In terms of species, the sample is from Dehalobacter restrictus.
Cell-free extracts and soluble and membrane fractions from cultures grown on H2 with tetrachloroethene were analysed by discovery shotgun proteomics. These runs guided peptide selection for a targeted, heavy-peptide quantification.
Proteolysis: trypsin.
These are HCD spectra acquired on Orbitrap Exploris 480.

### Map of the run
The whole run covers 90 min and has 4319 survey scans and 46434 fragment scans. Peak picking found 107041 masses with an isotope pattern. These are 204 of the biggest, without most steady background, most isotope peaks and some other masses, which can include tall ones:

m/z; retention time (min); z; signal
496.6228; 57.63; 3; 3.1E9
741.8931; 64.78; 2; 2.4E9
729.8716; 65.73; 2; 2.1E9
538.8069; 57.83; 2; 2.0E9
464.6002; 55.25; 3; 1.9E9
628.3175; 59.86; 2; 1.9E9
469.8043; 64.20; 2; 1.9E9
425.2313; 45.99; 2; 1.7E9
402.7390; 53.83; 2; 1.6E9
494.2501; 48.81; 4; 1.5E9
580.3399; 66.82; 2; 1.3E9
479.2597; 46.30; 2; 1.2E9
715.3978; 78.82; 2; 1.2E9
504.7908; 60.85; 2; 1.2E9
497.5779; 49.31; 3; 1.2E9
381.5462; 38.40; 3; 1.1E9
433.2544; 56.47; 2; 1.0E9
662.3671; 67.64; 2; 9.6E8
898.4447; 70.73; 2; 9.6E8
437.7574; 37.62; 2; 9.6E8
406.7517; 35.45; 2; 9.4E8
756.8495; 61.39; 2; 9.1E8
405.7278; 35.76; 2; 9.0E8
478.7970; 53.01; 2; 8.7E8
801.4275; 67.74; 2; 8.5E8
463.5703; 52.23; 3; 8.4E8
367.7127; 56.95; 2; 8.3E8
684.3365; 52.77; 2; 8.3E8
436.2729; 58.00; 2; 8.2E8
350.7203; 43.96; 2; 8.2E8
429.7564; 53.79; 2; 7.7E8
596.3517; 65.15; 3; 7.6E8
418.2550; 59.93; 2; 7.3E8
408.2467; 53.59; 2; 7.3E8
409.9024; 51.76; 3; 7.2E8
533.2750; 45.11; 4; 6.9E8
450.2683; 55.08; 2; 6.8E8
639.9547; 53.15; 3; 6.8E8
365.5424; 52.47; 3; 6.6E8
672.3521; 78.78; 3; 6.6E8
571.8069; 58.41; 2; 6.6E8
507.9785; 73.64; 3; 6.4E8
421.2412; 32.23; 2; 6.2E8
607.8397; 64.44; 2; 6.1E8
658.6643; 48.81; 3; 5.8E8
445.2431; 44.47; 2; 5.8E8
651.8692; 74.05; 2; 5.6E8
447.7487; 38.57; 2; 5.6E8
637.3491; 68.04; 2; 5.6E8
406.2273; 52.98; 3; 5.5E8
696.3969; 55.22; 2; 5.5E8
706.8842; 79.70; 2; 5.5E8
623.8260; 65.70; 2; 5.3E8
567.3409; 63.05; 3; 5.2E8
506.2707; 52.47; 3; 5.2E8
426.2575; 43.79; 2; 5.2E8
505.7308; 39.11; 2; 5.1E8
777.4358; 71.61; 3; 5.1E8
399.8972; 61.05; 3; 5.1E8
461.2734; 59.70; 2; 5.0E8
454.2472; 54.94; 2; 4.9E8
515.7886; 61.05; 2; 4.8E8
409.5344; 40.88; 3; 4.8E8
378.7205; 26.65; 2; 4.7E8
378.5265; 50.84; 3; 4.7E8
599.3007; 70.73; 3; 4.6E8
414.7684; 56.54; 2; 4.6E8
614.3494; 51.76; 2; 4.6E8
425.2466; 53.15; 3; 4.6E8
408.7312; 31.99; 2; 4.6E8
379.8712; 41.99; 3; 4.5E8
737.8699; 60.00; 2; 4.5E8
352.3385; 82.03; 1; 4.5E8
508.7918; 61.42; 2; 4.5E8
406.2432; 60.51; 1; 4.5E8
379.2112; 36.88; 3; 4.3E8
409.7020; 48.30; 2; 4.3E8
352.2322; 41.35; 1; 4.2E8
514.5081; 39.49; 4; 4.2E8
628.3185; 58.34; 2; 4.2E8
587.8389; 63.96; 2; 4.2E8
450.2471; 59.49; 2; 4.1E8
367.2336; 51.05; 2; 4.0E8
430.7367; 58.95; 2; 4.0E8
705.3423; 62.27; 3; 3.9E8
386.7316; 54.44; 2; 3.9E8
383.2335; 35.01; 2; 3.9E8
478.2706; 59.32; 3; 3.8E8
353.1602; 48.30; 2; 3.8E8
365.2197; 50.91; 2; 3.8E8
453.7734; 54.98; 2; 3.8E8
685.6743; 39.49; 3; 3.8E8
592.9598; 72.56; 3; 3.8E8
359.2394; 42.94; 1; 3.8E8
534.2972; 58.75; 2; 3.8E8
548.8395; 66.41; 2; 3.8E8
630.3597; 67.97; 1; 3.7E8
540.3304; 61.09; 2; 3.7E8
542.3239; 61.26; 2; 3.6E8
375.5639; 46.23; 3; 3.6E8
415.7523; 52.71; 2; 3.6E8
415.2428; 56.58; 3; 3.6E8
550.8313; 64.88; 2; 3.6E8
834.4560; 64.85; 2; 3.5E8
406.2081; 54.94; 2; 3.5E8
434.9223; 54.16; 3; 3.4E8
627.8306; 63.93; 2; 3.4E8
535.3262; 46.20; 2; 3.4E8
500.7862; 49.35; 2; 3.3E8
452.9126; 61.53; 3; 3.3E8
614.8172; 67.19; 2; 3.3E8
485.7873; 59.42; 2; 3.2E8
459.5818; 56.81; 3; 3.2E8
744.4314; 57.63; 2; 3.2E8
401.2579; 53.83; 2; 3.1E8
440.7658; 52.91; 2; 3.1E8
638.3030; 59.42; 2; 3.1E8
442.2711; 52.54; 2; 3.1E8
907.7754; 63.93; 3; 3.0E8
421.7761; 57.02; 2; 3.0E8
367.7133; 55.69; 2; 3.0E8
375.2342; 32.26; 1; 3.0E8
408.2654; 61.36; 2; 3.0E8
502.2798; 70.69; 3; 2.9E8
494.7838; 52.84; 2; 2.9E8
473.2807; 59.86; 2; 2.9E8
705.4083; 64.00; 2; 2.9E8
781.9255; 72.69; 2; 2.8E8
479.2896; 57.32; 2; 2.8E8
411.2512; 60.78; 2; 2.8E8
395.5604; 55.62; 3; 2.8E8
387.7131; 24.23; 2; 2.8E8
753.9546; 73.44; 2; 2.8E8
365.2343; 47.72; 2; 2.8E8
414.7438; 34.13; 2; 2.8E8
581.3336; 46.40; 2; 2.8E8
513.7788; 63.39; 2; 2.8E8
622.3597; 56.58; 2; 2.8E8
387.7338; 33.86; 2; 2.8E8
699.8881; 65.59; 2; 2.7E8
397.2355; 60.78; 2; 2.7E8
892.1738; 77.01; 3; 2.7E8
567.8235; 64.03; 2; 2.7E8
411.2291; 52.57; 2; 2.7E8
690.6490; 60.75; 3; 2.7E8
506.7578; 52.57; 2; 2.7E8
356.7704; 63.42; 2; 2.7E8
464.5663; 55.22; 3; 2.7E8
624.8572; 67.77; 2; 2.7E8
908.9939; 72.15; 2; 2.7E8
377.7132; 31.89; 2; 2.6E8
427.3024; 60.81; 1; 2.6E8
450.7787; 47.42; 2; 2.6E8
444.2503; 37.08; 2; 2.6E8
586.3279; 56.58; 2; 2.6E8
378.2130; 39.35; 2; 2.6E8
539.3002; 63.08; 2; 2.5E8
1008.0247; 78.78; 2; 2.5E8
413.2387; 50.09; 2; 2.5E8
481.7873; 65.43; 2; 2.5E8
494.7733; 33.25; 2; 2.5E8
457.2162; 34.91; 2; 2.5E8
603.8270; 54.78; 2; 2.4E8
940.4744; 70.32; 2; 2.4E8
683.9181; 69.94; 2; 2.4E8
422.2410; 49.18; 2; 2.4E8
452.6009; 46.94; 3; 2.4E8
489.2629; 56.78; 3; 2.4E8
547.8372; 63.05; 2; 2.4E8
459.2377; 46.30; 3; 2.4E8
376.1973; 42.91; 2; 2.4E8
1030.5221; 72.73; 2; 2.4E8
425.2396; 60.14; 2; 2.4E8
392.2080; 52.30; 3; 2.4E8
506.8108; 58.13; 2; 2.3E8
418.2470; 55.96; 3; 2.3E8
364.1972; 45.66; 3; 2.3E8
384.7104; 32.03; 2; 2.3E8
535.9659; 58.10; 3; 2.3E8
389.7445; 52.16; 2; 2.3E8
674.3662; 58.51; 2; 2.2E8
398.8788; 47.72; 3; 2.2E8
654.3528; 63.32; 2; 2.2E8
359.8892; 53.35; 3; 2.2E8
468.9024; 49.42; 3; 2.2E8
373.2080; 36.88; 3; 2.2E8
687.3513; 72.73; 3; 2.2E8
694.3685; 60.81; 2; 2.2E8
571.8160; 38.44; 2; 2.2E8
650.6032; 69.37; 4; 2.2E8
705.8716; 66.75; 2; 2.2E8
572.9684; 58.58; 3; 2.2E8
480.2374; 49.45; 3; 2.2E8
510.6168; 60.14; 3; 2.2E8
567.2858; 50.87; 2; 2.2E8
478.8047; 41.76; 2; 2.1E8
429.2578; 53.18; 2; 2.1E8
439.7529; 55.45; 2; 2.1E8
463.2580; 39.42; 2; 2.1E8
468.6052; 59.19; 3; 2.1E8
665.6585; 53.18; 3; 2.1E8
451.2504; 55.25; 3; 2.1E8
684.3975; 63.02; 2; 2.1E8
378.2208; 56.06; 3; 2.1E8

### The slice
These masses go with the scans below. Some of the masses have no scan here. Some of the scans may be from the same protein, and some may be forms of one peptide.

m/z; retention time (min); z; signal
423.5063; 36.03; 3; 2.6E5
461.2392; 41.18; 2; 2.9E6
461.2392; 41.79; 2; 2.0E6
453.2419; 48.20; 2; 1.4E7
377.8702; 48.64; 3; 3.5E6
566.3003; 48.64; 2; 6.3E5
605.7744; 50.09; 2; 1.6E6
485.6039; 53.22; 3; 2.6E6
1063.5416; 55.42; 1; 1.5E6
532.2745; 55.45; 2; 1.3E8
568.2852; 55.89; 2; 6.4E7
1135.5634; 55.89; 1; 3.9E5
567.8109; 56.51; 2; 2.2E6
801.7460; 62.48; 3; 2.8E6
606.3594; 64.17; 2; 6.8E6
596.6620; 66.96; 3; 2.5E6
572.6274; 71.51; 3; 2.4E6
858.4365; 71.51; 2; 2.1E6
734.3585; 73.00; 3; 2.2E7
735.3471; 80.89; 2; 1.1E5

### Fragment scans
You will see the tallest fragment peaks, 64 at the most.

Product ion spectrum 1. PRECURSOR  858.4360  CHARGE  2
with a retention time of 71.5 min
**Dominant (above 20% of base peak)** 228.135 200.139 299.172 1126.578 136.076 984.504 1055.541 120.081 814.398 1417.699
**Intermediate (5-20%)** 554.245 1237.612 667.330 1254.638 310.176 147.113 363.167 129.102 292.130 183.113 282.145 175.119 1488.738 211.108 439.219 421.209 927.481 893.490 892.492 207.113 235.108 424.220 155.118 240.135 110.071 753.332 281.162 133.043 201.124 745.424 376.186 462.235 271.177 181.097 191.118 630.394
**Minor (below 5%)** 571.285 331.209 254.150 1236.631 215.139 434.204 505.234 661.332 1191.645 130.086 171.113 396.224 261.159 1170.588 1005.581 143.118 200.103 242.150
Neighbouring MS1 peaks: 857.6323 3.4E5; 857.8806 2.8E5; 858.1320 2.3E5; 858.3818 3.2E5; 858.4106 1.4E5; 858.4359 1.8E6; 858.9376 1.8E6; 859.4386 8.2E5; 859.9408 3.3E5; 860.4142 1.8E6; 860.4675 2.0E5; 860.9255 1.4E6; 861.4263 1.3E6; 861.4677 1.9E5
Candidates:
* NLAYQAAGLFLDEYK, probability 99%
Source protein: 4-diphosphocytidyl-2-C-methyl-D-erythritol kinase (ispE, A0A857DF96)
Explained peaks: y(1) at 147.113, y(2) at 310.176, y(3) at 439.219, y(4) at 554.245, y(5) at 667.330, y(6) at 814.398, y(7) at 927.481, y(8) at 984.504, y(9) at 1055.541, y(10) at 1126.578, y(11) at 1254.638, y(12) at 1417.699, y(13) at 1488.738, b(2) at 228.135, b(3) at 299.172, b(4) at 462.235, b(6) at 661.332, y(1)-H2O at 129.102, y(1)-NH3 at 130.086, y(3)-H2O at 421.209, y(11)-H2O at 1236.631, y(11)-NH3 at 1237.612, b(2)-NH3 at 211.108, b(3)-H2O at 281.162, b(3)-NH3 at 282.145, a(2) at 200.139, a(3) at 271.177, int. GL-CO at 143.118, int. GL at 171.113, int. QA at 200.103, int. AY-CO at 207.113, int. AY at 235.108, int. AGL at 242.150, int. LF at 261.159, int. YQ at 292.130, int. AYQ at 363.167, int. FLD at 376.186, int. AYQA at 434.204, imm F at 120.081, imm Y at 136.076

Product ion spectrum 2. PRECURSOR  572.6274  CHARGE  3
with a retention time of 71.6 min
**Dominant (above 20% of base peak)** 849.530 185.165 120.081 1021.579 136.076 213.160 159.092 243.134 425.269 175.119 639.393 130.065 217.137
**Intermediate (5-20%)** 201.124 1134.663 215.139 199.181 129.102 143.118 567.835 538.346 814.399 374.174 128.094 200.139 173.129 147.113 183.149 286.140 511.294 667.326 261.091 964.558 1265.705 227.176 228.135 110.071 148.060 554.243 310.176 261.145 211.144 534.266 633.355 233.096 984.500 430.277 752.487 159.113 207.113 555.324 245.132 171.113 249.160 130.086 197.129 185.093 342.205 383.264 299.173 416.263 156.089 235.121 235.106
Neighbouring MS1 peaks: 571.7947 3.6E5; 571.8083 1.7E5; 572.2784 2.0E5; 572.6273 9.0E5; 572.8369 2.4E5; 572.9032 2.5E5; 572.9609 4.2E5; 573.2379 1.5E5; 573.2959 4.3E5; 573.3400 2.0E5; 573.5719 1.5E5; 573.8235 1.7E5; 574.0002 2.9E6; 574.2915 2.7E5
Same neutral mass as scan 1, at another charge and at about the same time. The peaks in common include scan 1's b(2), b(3), y(1), y(2), y(4), y(5), y(6) and y(8).
Candidates:
* NLAYQAAGLFLDEYK, probability 99%
Source protein: 4-diphosphocytidyl-2-C-methyl-D-erythritol kinase (ispE, A0A857DF96)
Explained peaks: y(1) at 147.113, y(2) at 310.176, y(4) at 554.243, y(5) at 667.326, y(6) at 814.399, y(8) at 984.500, b(2) at 228.135, b(3) at 299.173, y(1)-H2O at 129.102, y(1)-NH3 at 130.086, a(2) at 200.139, imm F at 120.081, imm Y at 136.076

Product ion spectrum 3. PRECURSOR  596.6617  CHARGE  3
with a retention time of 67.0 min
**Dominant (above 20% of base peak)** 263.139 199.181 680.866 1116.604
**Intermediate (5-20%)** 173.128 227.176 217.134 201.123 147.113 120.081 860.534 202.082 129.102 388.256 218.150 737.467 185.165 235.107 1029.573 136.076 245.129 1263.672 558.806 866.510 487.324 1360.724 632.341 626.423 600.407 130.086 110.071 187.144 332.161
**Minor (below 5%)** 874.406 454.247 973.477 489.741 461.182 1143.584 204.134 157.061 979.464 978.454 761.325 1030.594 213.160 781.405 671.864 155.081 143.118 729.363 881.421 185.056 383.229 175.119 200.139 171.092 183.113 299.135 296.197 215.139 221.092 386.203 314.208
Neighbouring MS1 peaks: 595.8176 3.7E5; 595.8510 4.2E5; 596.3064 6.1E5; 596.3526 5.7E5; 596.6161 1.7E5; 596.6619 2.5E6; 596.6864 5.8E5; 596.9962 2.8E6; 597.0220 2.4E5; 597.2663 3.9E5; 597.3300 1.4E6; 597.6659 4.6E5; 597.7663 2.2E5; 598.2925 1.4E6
Candidates:
* LLSNPFSYEHLVGLAK, probability 99%
Source protein: 4-diphosphocytidyl-2-C-methyl-D-erythritol kinase (ispE, A0A857DF96)
Explained peaks: y(1) at 147.113, y(2) at 218.150, y(4) at 388.256, y(5) at 487.324, y(6) at 600.407, y(7) at 737.467, y(8) at 866.510, y(9) at 1029.573, y(10) at 1116.604, y(10) 2+ at 558.806, y(11) at 1263.672, y(11) 2+ at 632.341, y(12) at 1360.724, y(12) 2+ at 680.866, y(14) 2+ at 781.405, b(2) at 227.176, b(3) at 314.208, y(1)-H2O at 129.102, y(1)-NH3 at 130.086, y(2)-H2O at 200.139, y(2)-NH3 at 201.123, y(12)-H2O 2+ at 671.864, b(3)-H2O at 296.197, a(2) at 199.181, int. LV-CO at 185.165, int. SN at 202.082, int. LV at 213.160, int. PF-CO at 217.134, int. FS at 235.107, int. PF at 245.129, int. SNP at 299.135, int. PFS at 332.161, int. PFSYEH at 761.325, imm H at 110.071, imm F at 120.081, imm Y at 136.076

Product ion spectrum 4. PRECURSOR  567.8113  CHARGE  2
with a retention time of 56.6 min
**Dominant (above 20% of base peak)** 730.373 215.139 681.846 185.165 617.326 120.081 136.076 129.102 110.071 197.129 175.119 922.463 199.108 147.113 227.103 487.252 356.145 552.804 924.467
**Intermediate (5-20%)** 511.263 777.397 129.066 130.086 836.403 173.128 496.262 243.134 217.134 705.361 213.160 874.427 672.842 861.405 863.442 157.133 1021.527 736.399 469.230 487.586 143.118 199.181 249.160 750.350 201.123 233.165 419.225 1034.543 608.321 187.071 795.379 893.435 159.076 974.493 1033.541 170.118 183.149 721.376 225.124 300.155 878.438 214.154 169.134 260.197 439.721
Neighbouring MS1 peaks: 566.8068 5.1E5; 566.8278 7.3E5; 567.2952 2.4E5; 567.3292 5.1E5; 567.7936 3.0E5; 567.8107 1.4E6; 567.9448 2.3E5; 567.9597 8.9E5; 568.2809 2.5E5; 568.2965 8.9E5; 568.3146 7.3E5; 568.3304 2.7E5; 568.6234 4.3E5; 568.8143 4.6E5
Candidates:
* LVGEGFLNTGK, probability 99%
Source protein: tRNA (Adenosine(37)-N6)-threonylcarbamoyltransferase complex dimerization subunit type 1 TsaB (tsaB, A0A857DKR8)
Explained peaks: y(1) at 147.113, y(4) at 419.225, y(7) at 736.399, y(9) at 922.463, y(10) at 1021.527, b(2) at 213.160, y(1)-H2O at 129.102, y(1)-NH3 at 130.086, a(2) at 185.165, imm F at 120.081

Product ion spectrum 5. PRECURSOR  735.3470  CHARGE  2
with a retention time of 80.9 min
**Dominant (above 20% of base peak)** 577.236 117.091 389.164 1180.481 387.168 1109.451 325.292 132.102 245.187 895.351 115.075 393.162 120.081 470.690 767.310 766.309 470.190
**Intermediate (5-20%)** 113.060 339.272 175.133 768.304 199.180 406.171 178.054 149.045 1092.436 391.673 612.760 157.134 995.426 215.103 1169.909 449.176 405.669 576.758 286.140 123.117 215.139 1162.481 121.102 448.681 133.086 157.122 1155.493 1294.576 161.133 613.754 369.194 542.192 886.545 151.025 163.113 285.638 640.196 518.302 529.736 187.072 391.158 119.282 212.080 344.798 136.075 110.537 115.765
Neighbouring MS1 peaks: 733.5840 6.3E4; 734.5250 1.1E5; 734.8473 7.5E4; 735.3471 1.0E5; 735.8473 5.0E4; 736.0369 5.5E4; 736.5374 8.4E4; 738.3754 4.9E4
Candidates: unknown

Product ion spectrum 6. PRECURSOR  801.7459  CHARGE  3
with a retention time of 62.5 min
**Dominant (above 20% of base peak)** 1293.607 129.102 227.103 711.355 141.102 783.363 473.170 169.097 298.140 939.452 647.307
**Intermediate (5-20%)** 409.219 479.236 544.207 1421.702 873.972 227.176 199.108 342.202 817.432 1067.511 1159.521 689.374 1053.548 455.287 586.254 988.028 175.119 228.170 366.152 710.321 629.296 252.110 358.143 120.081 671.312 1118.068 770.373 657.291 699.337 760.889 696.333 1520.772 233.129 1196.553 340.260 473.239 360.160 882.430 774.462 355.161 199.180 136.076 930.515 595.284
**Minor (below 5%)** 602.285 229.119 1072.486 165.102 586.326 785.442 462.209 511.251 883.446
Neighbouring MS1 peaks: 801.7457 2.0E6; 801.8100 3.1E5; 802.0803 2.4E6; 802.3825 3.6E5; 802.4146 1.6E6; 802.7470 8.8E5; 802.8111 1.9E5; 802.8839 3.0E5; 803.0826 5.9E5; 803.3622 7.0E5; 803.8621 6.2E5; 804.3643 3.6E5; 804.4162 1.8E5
Candidates:
* APEMDIILVKPEQGVSTADAYR, probability 99%
Source protein: 4-diphosphocytidyl-2-C-methyl-D-erythritol kinase (ispE, A0A857DF96)
Explained peaks: y(1) at 175.119, y(3) at 409.219, y(5) at 595.284, y(6) at 696.333, y(7) at 783.363, y(8) at 882.430, y(9) at 939.452, y(10) at 1067.511, y(11) at 1196.553, y(12) at 1293.607, y(12) 2+ at 647.307, y(13) at 1421.702, y(13) 2+ at 711.355, y(14) at 1520.772, y(14) 2+ at 760.889, y(15) 2+ at 817.432, y(16) 2+ at 873.972, y(17) 2+ at 930.515, y(18) 2+ at 988.028, y(19) 2+ at 1053.548, y(20) 2+ at 1118.068, b(2) at 169.097, b(3) at 298.140, b(5) at 544.207, b(6) at 657.291, b(7) at 770.373, a(2) at 141.102, a(6) at 629.296, int. PE-CO at 199.108, int. II-CO at 199.180, int. PE at 227.103, int. II at 227.176, int. VK at 228.170, int. DI at 229.119, int. IIL at 340.260, int. DII at 342.202, int. PEQ at 355.161, int. PEM at 358.143, int. MDI at 360.160, int. DIIL at 455.287, int. PEMD at 473.170, int. PEQGV at 511.251, int. PEMDI at 586.254, int. PEMDII at 699.337, imm Y at 136.076

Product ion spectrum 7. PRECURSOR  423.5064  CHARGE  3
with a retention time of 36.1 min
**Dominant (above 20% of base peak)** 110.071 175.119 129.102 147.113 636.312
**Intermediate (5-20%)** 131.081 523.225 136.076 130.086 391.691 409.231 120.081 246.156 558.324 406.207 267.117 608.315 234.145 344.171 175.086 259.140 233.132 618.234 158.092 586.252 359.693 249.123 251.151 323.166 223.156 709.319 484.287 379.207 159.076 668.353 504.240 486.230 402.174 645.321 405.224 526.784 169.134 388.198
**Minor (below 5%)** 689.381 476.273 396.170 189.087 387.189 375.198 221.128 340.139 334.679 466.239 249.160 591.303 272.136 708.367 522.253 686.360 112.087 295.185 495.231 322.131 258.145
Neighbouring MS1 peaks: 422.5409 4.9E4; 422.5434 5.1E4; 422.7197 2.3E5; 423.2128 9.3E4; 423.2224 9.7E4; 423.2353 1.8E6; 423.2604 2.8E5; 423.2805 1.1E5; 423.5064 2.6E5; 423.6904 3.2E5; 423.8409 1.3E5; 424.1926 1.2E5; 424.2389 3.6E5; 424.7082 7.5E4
Candidates: unknown

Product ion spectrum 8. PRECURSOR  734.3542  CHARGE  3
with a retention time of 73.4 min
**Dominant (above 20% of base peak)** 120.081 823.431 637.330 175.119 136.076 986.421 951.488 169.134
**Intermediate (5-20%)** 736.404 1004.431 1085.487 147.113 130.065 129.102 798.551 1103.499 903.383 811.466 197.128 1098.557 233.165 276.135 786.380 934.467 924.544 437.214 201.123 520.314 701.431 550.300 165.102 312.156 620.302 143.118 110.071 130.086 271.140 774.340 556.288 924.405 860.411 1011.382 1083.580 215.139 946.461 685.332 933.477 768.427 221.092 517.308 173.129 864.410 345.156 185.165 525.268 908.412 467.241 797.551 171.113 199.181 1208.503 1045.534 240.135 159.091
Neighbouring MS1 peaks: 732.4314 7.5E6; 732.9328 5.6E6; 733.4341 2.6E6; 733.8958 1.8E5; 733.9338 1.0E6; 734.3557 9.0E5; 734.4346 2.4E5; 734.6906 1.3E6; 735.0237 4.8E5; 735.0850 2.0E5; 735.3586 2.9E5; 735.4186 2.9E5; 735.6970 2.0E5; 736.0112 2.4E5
Candidates:
* TDGYHSLETVFQSVSLFDR, probability 99%
Source protein: 4-diphosphocytidyl-2-C-methyl-D-erythritol kinase (ispE, A0A857DF96)
Explained peaks: y(1) at 175.119, y(3) at 437.214, y(4) at 550.300, y(5) at 637.330, y(6) at 736.404, y(7) at 823.431, y(8) at 951.488, y(9) at 1098.557, b(7) at 774.340, b(8) at 903.383, b(9) at 1004.431, b(10) at 1103.499, y(5)-NH3 at 620.302, y(8)-H2O at 933.477, y(8)-NH3 at 934.467, y(8)-H2O 2+ at 467.241, b(9)-H2O at 986.421, b(10)-H2O at 1085.487, int. SL-CO at 173.129, int. SL at 201.123, int. GY at 221.092, int. FQ at 276.135, imm H at 110.071, imm F at 120.081, imm Y at 136.076

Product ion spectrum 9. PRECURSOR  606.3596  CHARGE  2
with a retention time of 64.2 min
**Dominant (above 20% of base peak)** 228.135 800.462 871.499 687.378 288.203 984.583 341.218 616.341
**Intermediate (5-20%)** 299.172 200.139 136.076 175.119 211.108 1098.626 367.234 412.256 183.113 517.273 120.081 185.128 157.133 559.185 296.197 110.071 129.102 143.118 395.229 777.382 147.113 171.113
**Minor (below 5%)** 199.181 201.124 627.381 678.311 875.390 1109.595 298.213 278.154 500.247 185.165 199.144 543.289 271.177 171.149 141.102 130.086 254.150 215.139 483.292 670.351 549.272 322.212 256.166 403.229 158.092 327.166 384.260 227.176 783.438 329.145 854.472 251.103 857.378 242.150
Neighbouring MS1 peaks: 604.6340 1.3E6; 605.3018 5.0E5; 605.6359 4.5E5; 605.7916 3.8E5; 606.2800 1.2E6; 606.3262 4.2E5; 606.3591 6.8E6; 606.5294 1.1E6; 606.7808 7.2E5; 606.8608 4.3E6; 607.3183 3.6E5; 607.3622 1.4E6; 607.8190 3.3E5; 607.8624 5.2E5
Candidates:
* INLALAVNDIR, probability 99%
Source protein: 4-diphosphocytidyl-2-C-methyl-D-erythritol kinase (ispE, A0A857DF96)
Explained peaks: y(1) at 175.119, y(2) at 288.203, y(3) at 403.229, y(4) at 517.273, y(5) at 616.341, y(6) at 687.378, y(7) at 800.462, y(8) at 871.499, y(9) at 984.583, y(10) at 1098.626, b(2) at 228.135, b(3) at 341.218, b(4) at 412.256, y(1)-NH3 at 158.092, y(2)-NH3 at 271.177, y(4)-NH3 at 500.247, y(6)-NH3 at 670.351, y(7)-NH3 at 783.438, y(8)-NH3 at 854.472, b(2)-NH3 at 211.108, b(4)-NH3 at 395.229, a(2) at 200.139, a(4) at 384.260, int. AV-CO at 143.118, int. LA-CO at 157.133, int. AV at 171.113, int. LA at 185.128, int. ALA at 256.166, int. LAL at 298.213, int. NLA at 299.172, int. VND at 329.145

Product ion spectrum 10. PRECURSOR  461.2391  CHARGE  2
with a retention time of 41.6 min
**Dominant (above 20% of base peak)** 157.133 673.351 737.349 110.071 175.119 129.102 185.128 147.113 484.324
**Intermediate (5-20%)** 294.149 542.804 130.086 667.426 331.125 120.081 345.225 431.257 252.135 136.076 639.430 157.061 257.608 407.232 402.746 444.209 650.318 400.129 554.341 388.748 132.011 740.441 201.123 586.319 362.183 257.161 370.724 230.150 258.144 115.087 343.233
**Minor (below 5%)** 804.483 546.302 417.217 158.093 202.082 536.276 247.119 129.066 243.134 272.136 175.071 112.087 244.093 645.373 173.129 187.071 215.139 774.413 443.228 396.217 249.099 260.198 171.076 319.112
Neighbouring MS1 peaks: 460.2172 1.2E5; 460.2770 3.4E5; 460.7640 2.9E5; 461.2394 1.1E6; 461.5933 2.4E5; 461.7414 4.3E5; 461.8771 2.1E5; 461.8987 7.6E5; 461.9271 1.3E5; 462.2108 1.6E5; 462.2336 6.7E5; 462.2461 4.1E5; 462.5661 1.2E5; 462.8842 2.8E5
Candidates:
* ALSNELM[Oxidation]K, probability 99%
Source protein: ATP synthase subunit alpha (atpA, A0A857DK31)
Explained peaks: y(1) at 147.113, y(2) at 294.149, y(3) at 407.232, y(4) at 536.276, y(5) at 650.318, y(6) at 737.349, b(2) at 185.128, y(1)-H2O at 129.102, y(1)-NH3 at 130.086, y(2)-CH4SO at 230.150, y(3)-CH4SO at 343.233, y(5)-CH4SO at 586.319, y(6)-CH4SO at 673.351, a(2) at 157.133, int. SNE at 331.125, int. LSNE at 444.209

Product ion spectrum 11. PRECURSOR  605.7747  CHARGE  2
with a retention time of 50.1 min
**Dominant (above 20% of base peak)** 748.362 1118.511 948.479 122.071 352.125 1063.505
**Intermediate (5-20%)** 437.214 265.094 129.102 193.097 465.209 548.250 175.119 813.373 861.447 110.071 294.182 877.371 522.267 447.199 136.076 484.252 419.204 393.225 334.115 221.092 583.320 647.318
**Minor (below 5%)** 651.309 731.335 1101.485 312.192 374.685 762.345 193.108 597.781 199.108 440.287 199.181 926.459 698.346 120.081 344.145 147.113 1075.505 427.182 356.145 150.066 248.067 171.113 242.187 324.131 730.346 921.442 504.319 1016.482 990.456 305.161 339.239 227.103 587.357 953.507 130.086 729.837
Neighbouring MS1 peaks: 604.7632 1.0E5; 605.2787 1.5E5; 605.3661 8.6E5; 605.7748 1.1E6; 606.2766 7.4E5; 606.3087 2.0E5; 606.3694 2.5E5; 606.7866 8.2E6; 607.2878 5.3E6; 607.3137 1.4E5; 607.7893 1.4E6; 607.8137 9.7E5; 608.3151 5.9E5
Candidates:
* GYIDDVPM[Oxidation]ER, probability 90%
Source protein: ATP synthase subunit alpha (atpA, A0A857DK31)
Explained peaks: y(1) at 175.119, y(4) at 548.250, y(5) at 647.318, y(6) at 762.345, y(7) at 877.371, y(8) at 990.456, b(2) at 221.092, y(4)-CH4SO at 484.252, y(5)-CH4SO at 583.320, y(6)-CH4SO at 698.346, y(7)-CH4SO at 813.373, y(8)-CH4SO at 926.459, a(2) at 193.097, imm Y at 136.076

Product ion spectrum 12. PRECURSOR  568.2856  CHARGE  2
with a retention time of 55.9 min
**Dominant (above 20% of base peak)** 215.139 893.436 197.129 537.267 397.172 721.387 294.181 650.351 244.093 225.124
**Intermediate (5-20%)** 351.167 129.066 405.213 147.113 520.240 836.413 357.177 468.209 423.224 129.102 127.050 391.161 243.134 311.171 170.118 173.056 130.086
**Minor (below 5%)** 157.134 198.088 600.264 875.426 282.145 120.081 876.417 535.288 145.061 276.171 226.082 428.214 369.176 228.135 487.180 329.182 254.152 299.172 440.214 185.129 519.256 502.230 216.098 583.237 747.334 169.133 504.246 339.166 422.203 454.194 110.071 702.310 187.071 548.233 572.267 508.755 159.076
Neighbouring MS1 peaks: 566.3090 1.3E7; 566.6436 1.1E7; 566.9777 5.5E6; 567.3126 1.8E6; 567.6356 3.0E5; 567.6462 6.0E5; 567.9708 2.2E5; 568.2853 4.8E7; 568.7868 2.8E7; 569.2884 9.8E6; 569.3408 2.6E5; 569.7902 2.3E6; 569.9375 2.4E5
Candidates:
* EIGDAINEFK, probability 99%
Source protein: ATP synthase subunit alpha (atpA, A0A857DK31)
Explained peaks: y(1) at 147.113, y(2) at 294.181, y(3) at 423.224, y(4) at 537.267, y(5) at 650.351, y(6) at 721.387, y(7) at 836.413, y(8) at 893.436, b(2) at 243.134, y(1)-H2O at 129.102, y(1)-NH3 at 130.086, y(2)-H2O at 276.171, y(3)-H2O at 405.213, y(4)-H2O at 519.256, y(4)-NH3 at 520.240, y(8)-H2O at 875.426, y(8)-NH3 at 876.417, b(2)-H2O at 225.124, b(3)-H2O at 282.145, b(4)-H2O at 397.172, b(5)-H2O at 468.209, a(2) at 215.139, int. GD-CO at 145.061, int. AI-CO at 157.134, int. DA-CO at 159.076, int. GD at 173.056, int. AI at 185.129, int. DA at 187.071, int. NE-CO at 216.098, int. NE-H2O at 226.082, int. IN at 228.135, int. NE at 244.093, int. AIN at 299.172, int. INE-H2O at 339.166, int. INE at 357.177, int. NEF at 391.161, int. AINE at 428.214, int. INEF at 504.246, imm F at 120.081

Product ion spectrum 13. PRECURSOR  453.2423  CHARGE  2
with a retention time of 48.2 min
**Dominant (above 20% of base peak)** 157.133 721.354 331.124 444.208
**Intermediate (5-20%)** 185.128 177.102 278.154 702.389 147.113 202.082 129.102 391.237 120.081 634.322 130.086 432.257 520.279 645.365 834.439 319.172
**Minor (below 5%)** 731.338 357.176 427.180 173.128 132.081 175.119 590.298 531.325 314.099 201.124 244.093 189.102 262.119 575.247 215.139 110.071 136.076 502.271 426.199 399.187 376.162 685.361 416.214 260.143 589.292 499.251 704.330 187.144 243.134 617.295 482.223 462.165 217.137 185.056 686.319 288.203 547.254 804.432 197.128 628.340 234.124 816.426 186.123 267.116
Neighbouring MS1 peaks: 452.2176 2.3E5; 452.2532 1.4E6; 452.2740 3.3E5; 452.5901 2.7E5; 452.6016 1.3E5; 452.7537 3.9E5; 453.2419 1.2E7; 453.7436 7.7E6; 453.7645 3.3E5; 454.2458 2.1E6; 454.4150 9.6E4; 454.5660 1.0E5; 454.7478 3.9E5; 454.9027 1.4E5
Relative to scan 10, the neutral mass is about 15.99 Da lighter. Recurring here: that scan's b(2) and y(1). Shifted by that mass: scan 10's y(2) to 278.154, y(3) to 391.237, y(4) to 520.279, y(5) to 634.322, y(6) to 721.354.
Candidates:
* ALSNELMK, probability 99%
Source protein: ATP synthase subunit alpha (atpA, A0A857DK31)
Explained peaks: y(1) at 147.113, y(2) at 278.154, y(3) at 391.237, y(4) at 520.279, y(5) at 634.322, y(6) at 721.354, y(7) at 834.439, b(2) at 185.128, y(1)-H2O at 129.102, y(1)-NH3 at 130.086, y(2)-H2O at 260.143, y(4)-H2O at 502.271, y(5)-NH3 at 617.295, y(6)-NH3 at 704.330, y(7)-H2O at 816.426, a(2) at 157.133, int. LS-CO at 173.128, int. LS at 201.124, int. SN at 202.082, int. EL-CO at 215.139, int. EL at 243.134, int. NE at 244.093, int. SNE at 331.124, int. NEL at 357.176, int. LSNE at 444.208

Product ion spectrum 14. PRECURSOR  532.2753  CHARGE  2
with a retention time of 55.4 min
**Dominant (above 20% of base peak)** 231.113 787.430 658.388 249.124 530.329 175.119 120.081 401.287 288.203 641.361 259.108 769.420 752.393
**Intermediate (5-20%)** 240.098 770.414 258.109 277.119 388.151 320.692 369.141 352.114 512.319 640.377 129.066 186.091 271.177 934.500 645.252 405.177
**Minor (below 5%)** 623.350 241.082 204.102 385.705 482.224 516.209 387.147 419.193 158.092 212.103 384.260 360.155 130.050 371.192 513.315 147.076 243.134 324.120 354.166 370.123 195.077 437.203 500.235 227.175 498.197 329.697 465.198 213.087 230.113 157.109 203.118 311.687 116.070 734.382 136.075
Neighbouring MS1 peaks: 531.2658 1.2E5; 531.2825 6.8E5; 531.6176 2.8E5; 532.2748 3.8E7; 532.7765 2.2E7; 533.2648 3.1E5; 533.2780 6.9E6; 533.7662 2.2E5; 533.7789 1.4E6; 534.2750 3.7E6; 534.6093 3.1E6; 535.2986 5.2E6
Candidates:
* EFEQELLR, probability 99%
Source protein: ATP synthase subunit alpha (atpA, A0A857DK31)
Explained peaks: y(1) at 175.119, y(2) at 288.203, y(3) at 401.287, y(4) at 530.329, y(5) at 658.388, y(5) 2+ at 329.697, y(6) at 787.430, y(7) at 934.500, b(2) at 277.119, y(1)-H2O at 157.109, y(1)-NH3 at 158.092, y(2)-NH3 at 271.177, y(3)-NH3 at 384.260, y(4)-H2O at 512.319, y(5)-H2O at 640.377, y(5)-NH3 at 641.361, y(5)-H2O 2+ at 320.692, y(6)-H2O at 769.420, y(6)-NH3 2+ at 385.705, b(2)-H2O at 259.108, b(3)-H2O at 388.151, b(4)-H2O at 516.209, b(5)-H2O at 645.252, a(2) at 249.124, int. LL at 227.175, int. EQ-CO at 230.113, int. EQ-H2O at 240.098, int. EL at 243.134, int. EQ at 258.109, int. QEL at 371.192, int. FEQ at 405.177, int. EQEL at 500.235, imm F at 120.081

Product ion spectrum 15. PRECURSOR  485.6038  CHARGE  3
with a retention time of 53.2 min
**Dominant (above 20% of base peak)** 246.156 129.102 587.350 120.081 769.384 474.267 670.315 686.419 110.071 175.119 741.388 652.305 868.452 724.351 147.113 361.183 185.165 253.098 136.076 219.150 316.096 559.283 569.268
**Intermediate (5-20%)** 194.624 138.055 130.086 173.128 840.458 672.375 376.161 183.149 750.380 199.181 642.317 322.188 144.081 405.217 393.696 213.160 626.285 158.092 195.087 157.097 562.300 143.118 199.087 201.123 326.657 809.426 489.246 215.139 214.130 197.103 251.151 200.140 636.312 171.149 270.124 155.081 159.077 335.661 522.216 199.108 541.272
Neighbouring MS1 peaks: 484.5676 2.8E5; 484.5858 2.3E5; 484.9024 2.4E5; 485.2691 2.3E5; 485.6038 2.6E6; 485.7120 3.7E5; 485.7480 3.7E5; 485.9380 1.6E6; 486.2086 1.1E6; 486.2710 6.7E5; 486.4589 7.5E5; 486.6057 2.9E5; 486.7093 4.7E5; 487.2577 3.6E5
Candidates:
* GRPEETVVILDAR, probability 99%
Source protein: tRNA (Adenosine(37)-N6)-threonylcarbamoyltransferase complex dimerization subunit type 1 TsaB (tsaB, A0A857DKR8)
Explained peaks: y(1) at 175.119, y(2) at 246.156, y(3) at 361.183, y(4) at 474.267, y(5) at 587.350, y(6) at 686.419, b(2) at 214.130, b(5) at 569.268, b(6) at 670.315, b(6) 2+ at 335.661, b(7) at 769.384, b(8) at 868.452, y(1)-NH3 at 158.092, b(2)-NH3 at 197.103, b(6)-H2O at 652.305, b(6)-H2O 2+ at 326.657, a(5) at 541.272, a(6) at 642.317, a(7) at 741.388, a(8) at 840.458, int. TV-CO at 173.128, int. VI-CO at 185.165, int. TV at 201.123, int. VI at 213.160

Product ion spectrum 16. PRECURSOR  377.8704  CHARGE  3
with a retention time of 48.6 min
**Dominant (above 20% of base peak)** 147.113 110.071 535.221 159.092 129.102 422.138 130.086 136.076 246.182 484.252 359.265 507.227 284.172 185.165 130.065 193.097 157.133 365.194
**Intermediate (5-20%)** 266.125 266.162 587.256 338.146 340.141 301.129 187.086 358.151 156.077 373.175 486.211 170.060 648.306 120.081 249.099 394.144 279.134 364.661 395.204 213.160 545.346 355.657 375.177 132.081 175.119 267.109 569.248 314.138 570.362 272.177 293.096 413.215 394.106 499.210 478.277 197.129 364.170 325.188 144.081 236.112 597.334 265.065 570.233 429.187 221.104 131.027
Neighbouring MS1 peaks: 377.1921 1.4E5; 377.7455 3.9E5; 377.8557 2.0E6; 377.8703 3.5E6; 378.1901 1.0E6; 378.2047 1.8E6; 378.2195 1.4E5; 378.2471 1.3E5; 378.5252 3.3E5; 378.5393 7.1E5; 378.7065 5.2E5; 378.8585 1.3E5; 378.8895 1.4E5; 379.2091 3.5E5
Candidates:
* GYHQTWLVK, probability 99%
Source protein: 4-diphosphocytidyl-2-C-methyl-D-erythritol kinase (ispE, A0A857DF96)
Explained peaks: y(1) at 147.113, y(2) at 246.182, y(3) at 359.265, y(4) at 545.346, b(3) at 358.151, b(4) at 486.211, b(5) at 587.256, y(1)-H2O at 129.102, y(1)-NH3 at 130.086, b(3)-H2O at 340.141, b(5)-H2O at 569.248, b(5)-NH3 at 570.233, a(2) at 193.097, int. LV-CO at 185.165, int. LV at 213.160, int. HQ at 266.125, int. YH at 301.129, int. YHQ at 429.187, imm H at 110.071, imm Y at 136.076, imm W at 159.092

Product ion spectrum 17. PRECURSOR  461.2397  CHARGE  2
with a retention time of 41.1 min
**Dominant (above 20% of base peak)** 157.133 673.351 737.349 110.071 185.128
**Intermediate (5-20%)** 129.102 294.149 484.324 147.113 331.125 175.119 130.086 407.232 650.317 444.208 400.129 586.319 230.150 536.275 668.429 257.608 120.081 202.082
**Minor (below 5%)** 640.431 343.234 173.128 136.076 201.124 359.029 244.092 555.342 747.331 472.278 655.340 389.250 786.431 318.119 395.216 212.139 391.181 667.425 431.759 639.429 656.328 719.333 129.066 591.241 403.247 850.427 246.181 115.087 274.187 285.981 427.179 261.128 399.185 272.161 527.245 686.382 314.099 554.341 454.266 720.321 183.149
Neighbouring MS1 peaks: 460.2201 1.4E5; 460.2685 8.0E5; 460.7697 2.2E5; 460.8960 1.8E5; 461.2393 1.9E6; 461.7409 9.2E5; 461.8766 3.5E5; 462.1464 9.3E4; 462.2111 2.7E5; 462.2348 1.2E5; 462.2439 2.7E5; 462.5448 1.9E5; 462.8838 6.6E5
The same precursor as scan 10 and at about the same time. Shared peaks include that scan's b(2), y(1), y(2), y(3), y(4), y(5) and y(6).
Candidates:
* ALSNELM[Oxidation]K, probability 99%
Source protein: ATP synthase subunit alpha (atpA, A0A857DK31)
Explained peaks: y(1) at 147.113, y(2) at 294.149, y(3) at 407.232, y(4) at 536.275, y(5) at 650.317, y(6) at 737.349, y(7) at 850.427, b(2) at 185.128, b(3) at 272.161, y(1)-H2O at 129.102, y(1)-NH3 at 130.086, y(2)-CH4SO at 230.150, y(3)-CH4SO at 343.234, y(4)-CH4SO at 472.278, y(5)-CH4SO at 586.319, y(6)-CH4SO at 673.351, y(6)-H2O at 719.333, y(6)-NH3 at 720.321, y(7)-CH4SO at 786.431, a(2) at 157.133, int. LS-CO at 173.128, int. LS at 201.124, int. SN at 202.082, int. NE at 244.092, int. LM[Oxidation] at 261.128, int. SNE at 331.125, int. LSNE at 444.208

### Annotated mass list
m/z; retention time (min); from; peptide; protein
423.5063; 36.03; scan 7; no label; -
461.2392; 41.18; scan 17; ALSNELM[Oxidation]K; atpA
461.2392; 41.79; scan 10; ALSNELM[Oxidation]K; atpA
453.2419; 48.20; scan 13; ALSNELMK; atpA
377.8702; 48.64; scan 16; GYHQTWLVK; ispE
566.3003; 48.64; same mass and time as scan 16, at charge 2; GYHQTWLVK; ispE
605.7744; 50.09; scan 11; GYIDDVPM[Oxidation]ER; atpA
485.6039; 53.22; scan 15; GRPEETVVILDAR; tsaB
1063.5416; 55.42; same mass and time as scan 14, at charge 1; EFEQELLR; atpA
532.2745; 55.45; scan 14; EFEQELLR; atpA
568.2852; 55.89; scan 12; EIGDAINEFK; atpA
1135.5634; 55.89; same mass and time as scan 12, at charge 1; EIGDAINEFK; atpA
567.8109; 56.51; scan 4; LVGEGFLNTGK; tsaB
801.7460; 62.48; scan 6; APEMDIILVKPEQGVSTADAYR; ispE
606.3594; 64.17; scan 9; INLALAVNDIR; ispE
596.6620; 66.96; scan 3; LLSNPFSYEHLVGLAK; ispE
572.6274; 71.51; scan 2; NLAYQAAGLFLDEYK; ispE
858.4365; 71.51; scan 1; NLAYQAAGLFLDEYK; ispE
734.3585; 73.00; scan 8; TDGYHSLETVFQSVSLFDR; ispE
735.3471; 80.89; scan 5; no label; -

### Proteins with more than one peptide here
- Scans 1, 2, 3, 6, 8, 9 and 16: 6 peptides of 4-diphosphocytidyl-2-C-methyl-D-erythritol kinase (ispE, A0A857DF96). These scans cover residues 14-43, 65-79, 120-135, 165-186 and 278-286 of its 299 residues.
- Scans 4 and 15: 2 peptides of tRNA (Adenosine(37)-N6)-threonylcarbamoyltransferase complex dimerization subunit type 1 TsaB (tsaB, A0A857DKR8). These scans cover residues 23-33 and 105-117 of its 236 residues.
- Scans 10, 11, 12, 13, 14 and 17: 4 peptides of ATP synthase subunit alpha (atpA, A0A857DK31). These scans cover residues 443-452, 455-462 and 478-495 of its 500 residues.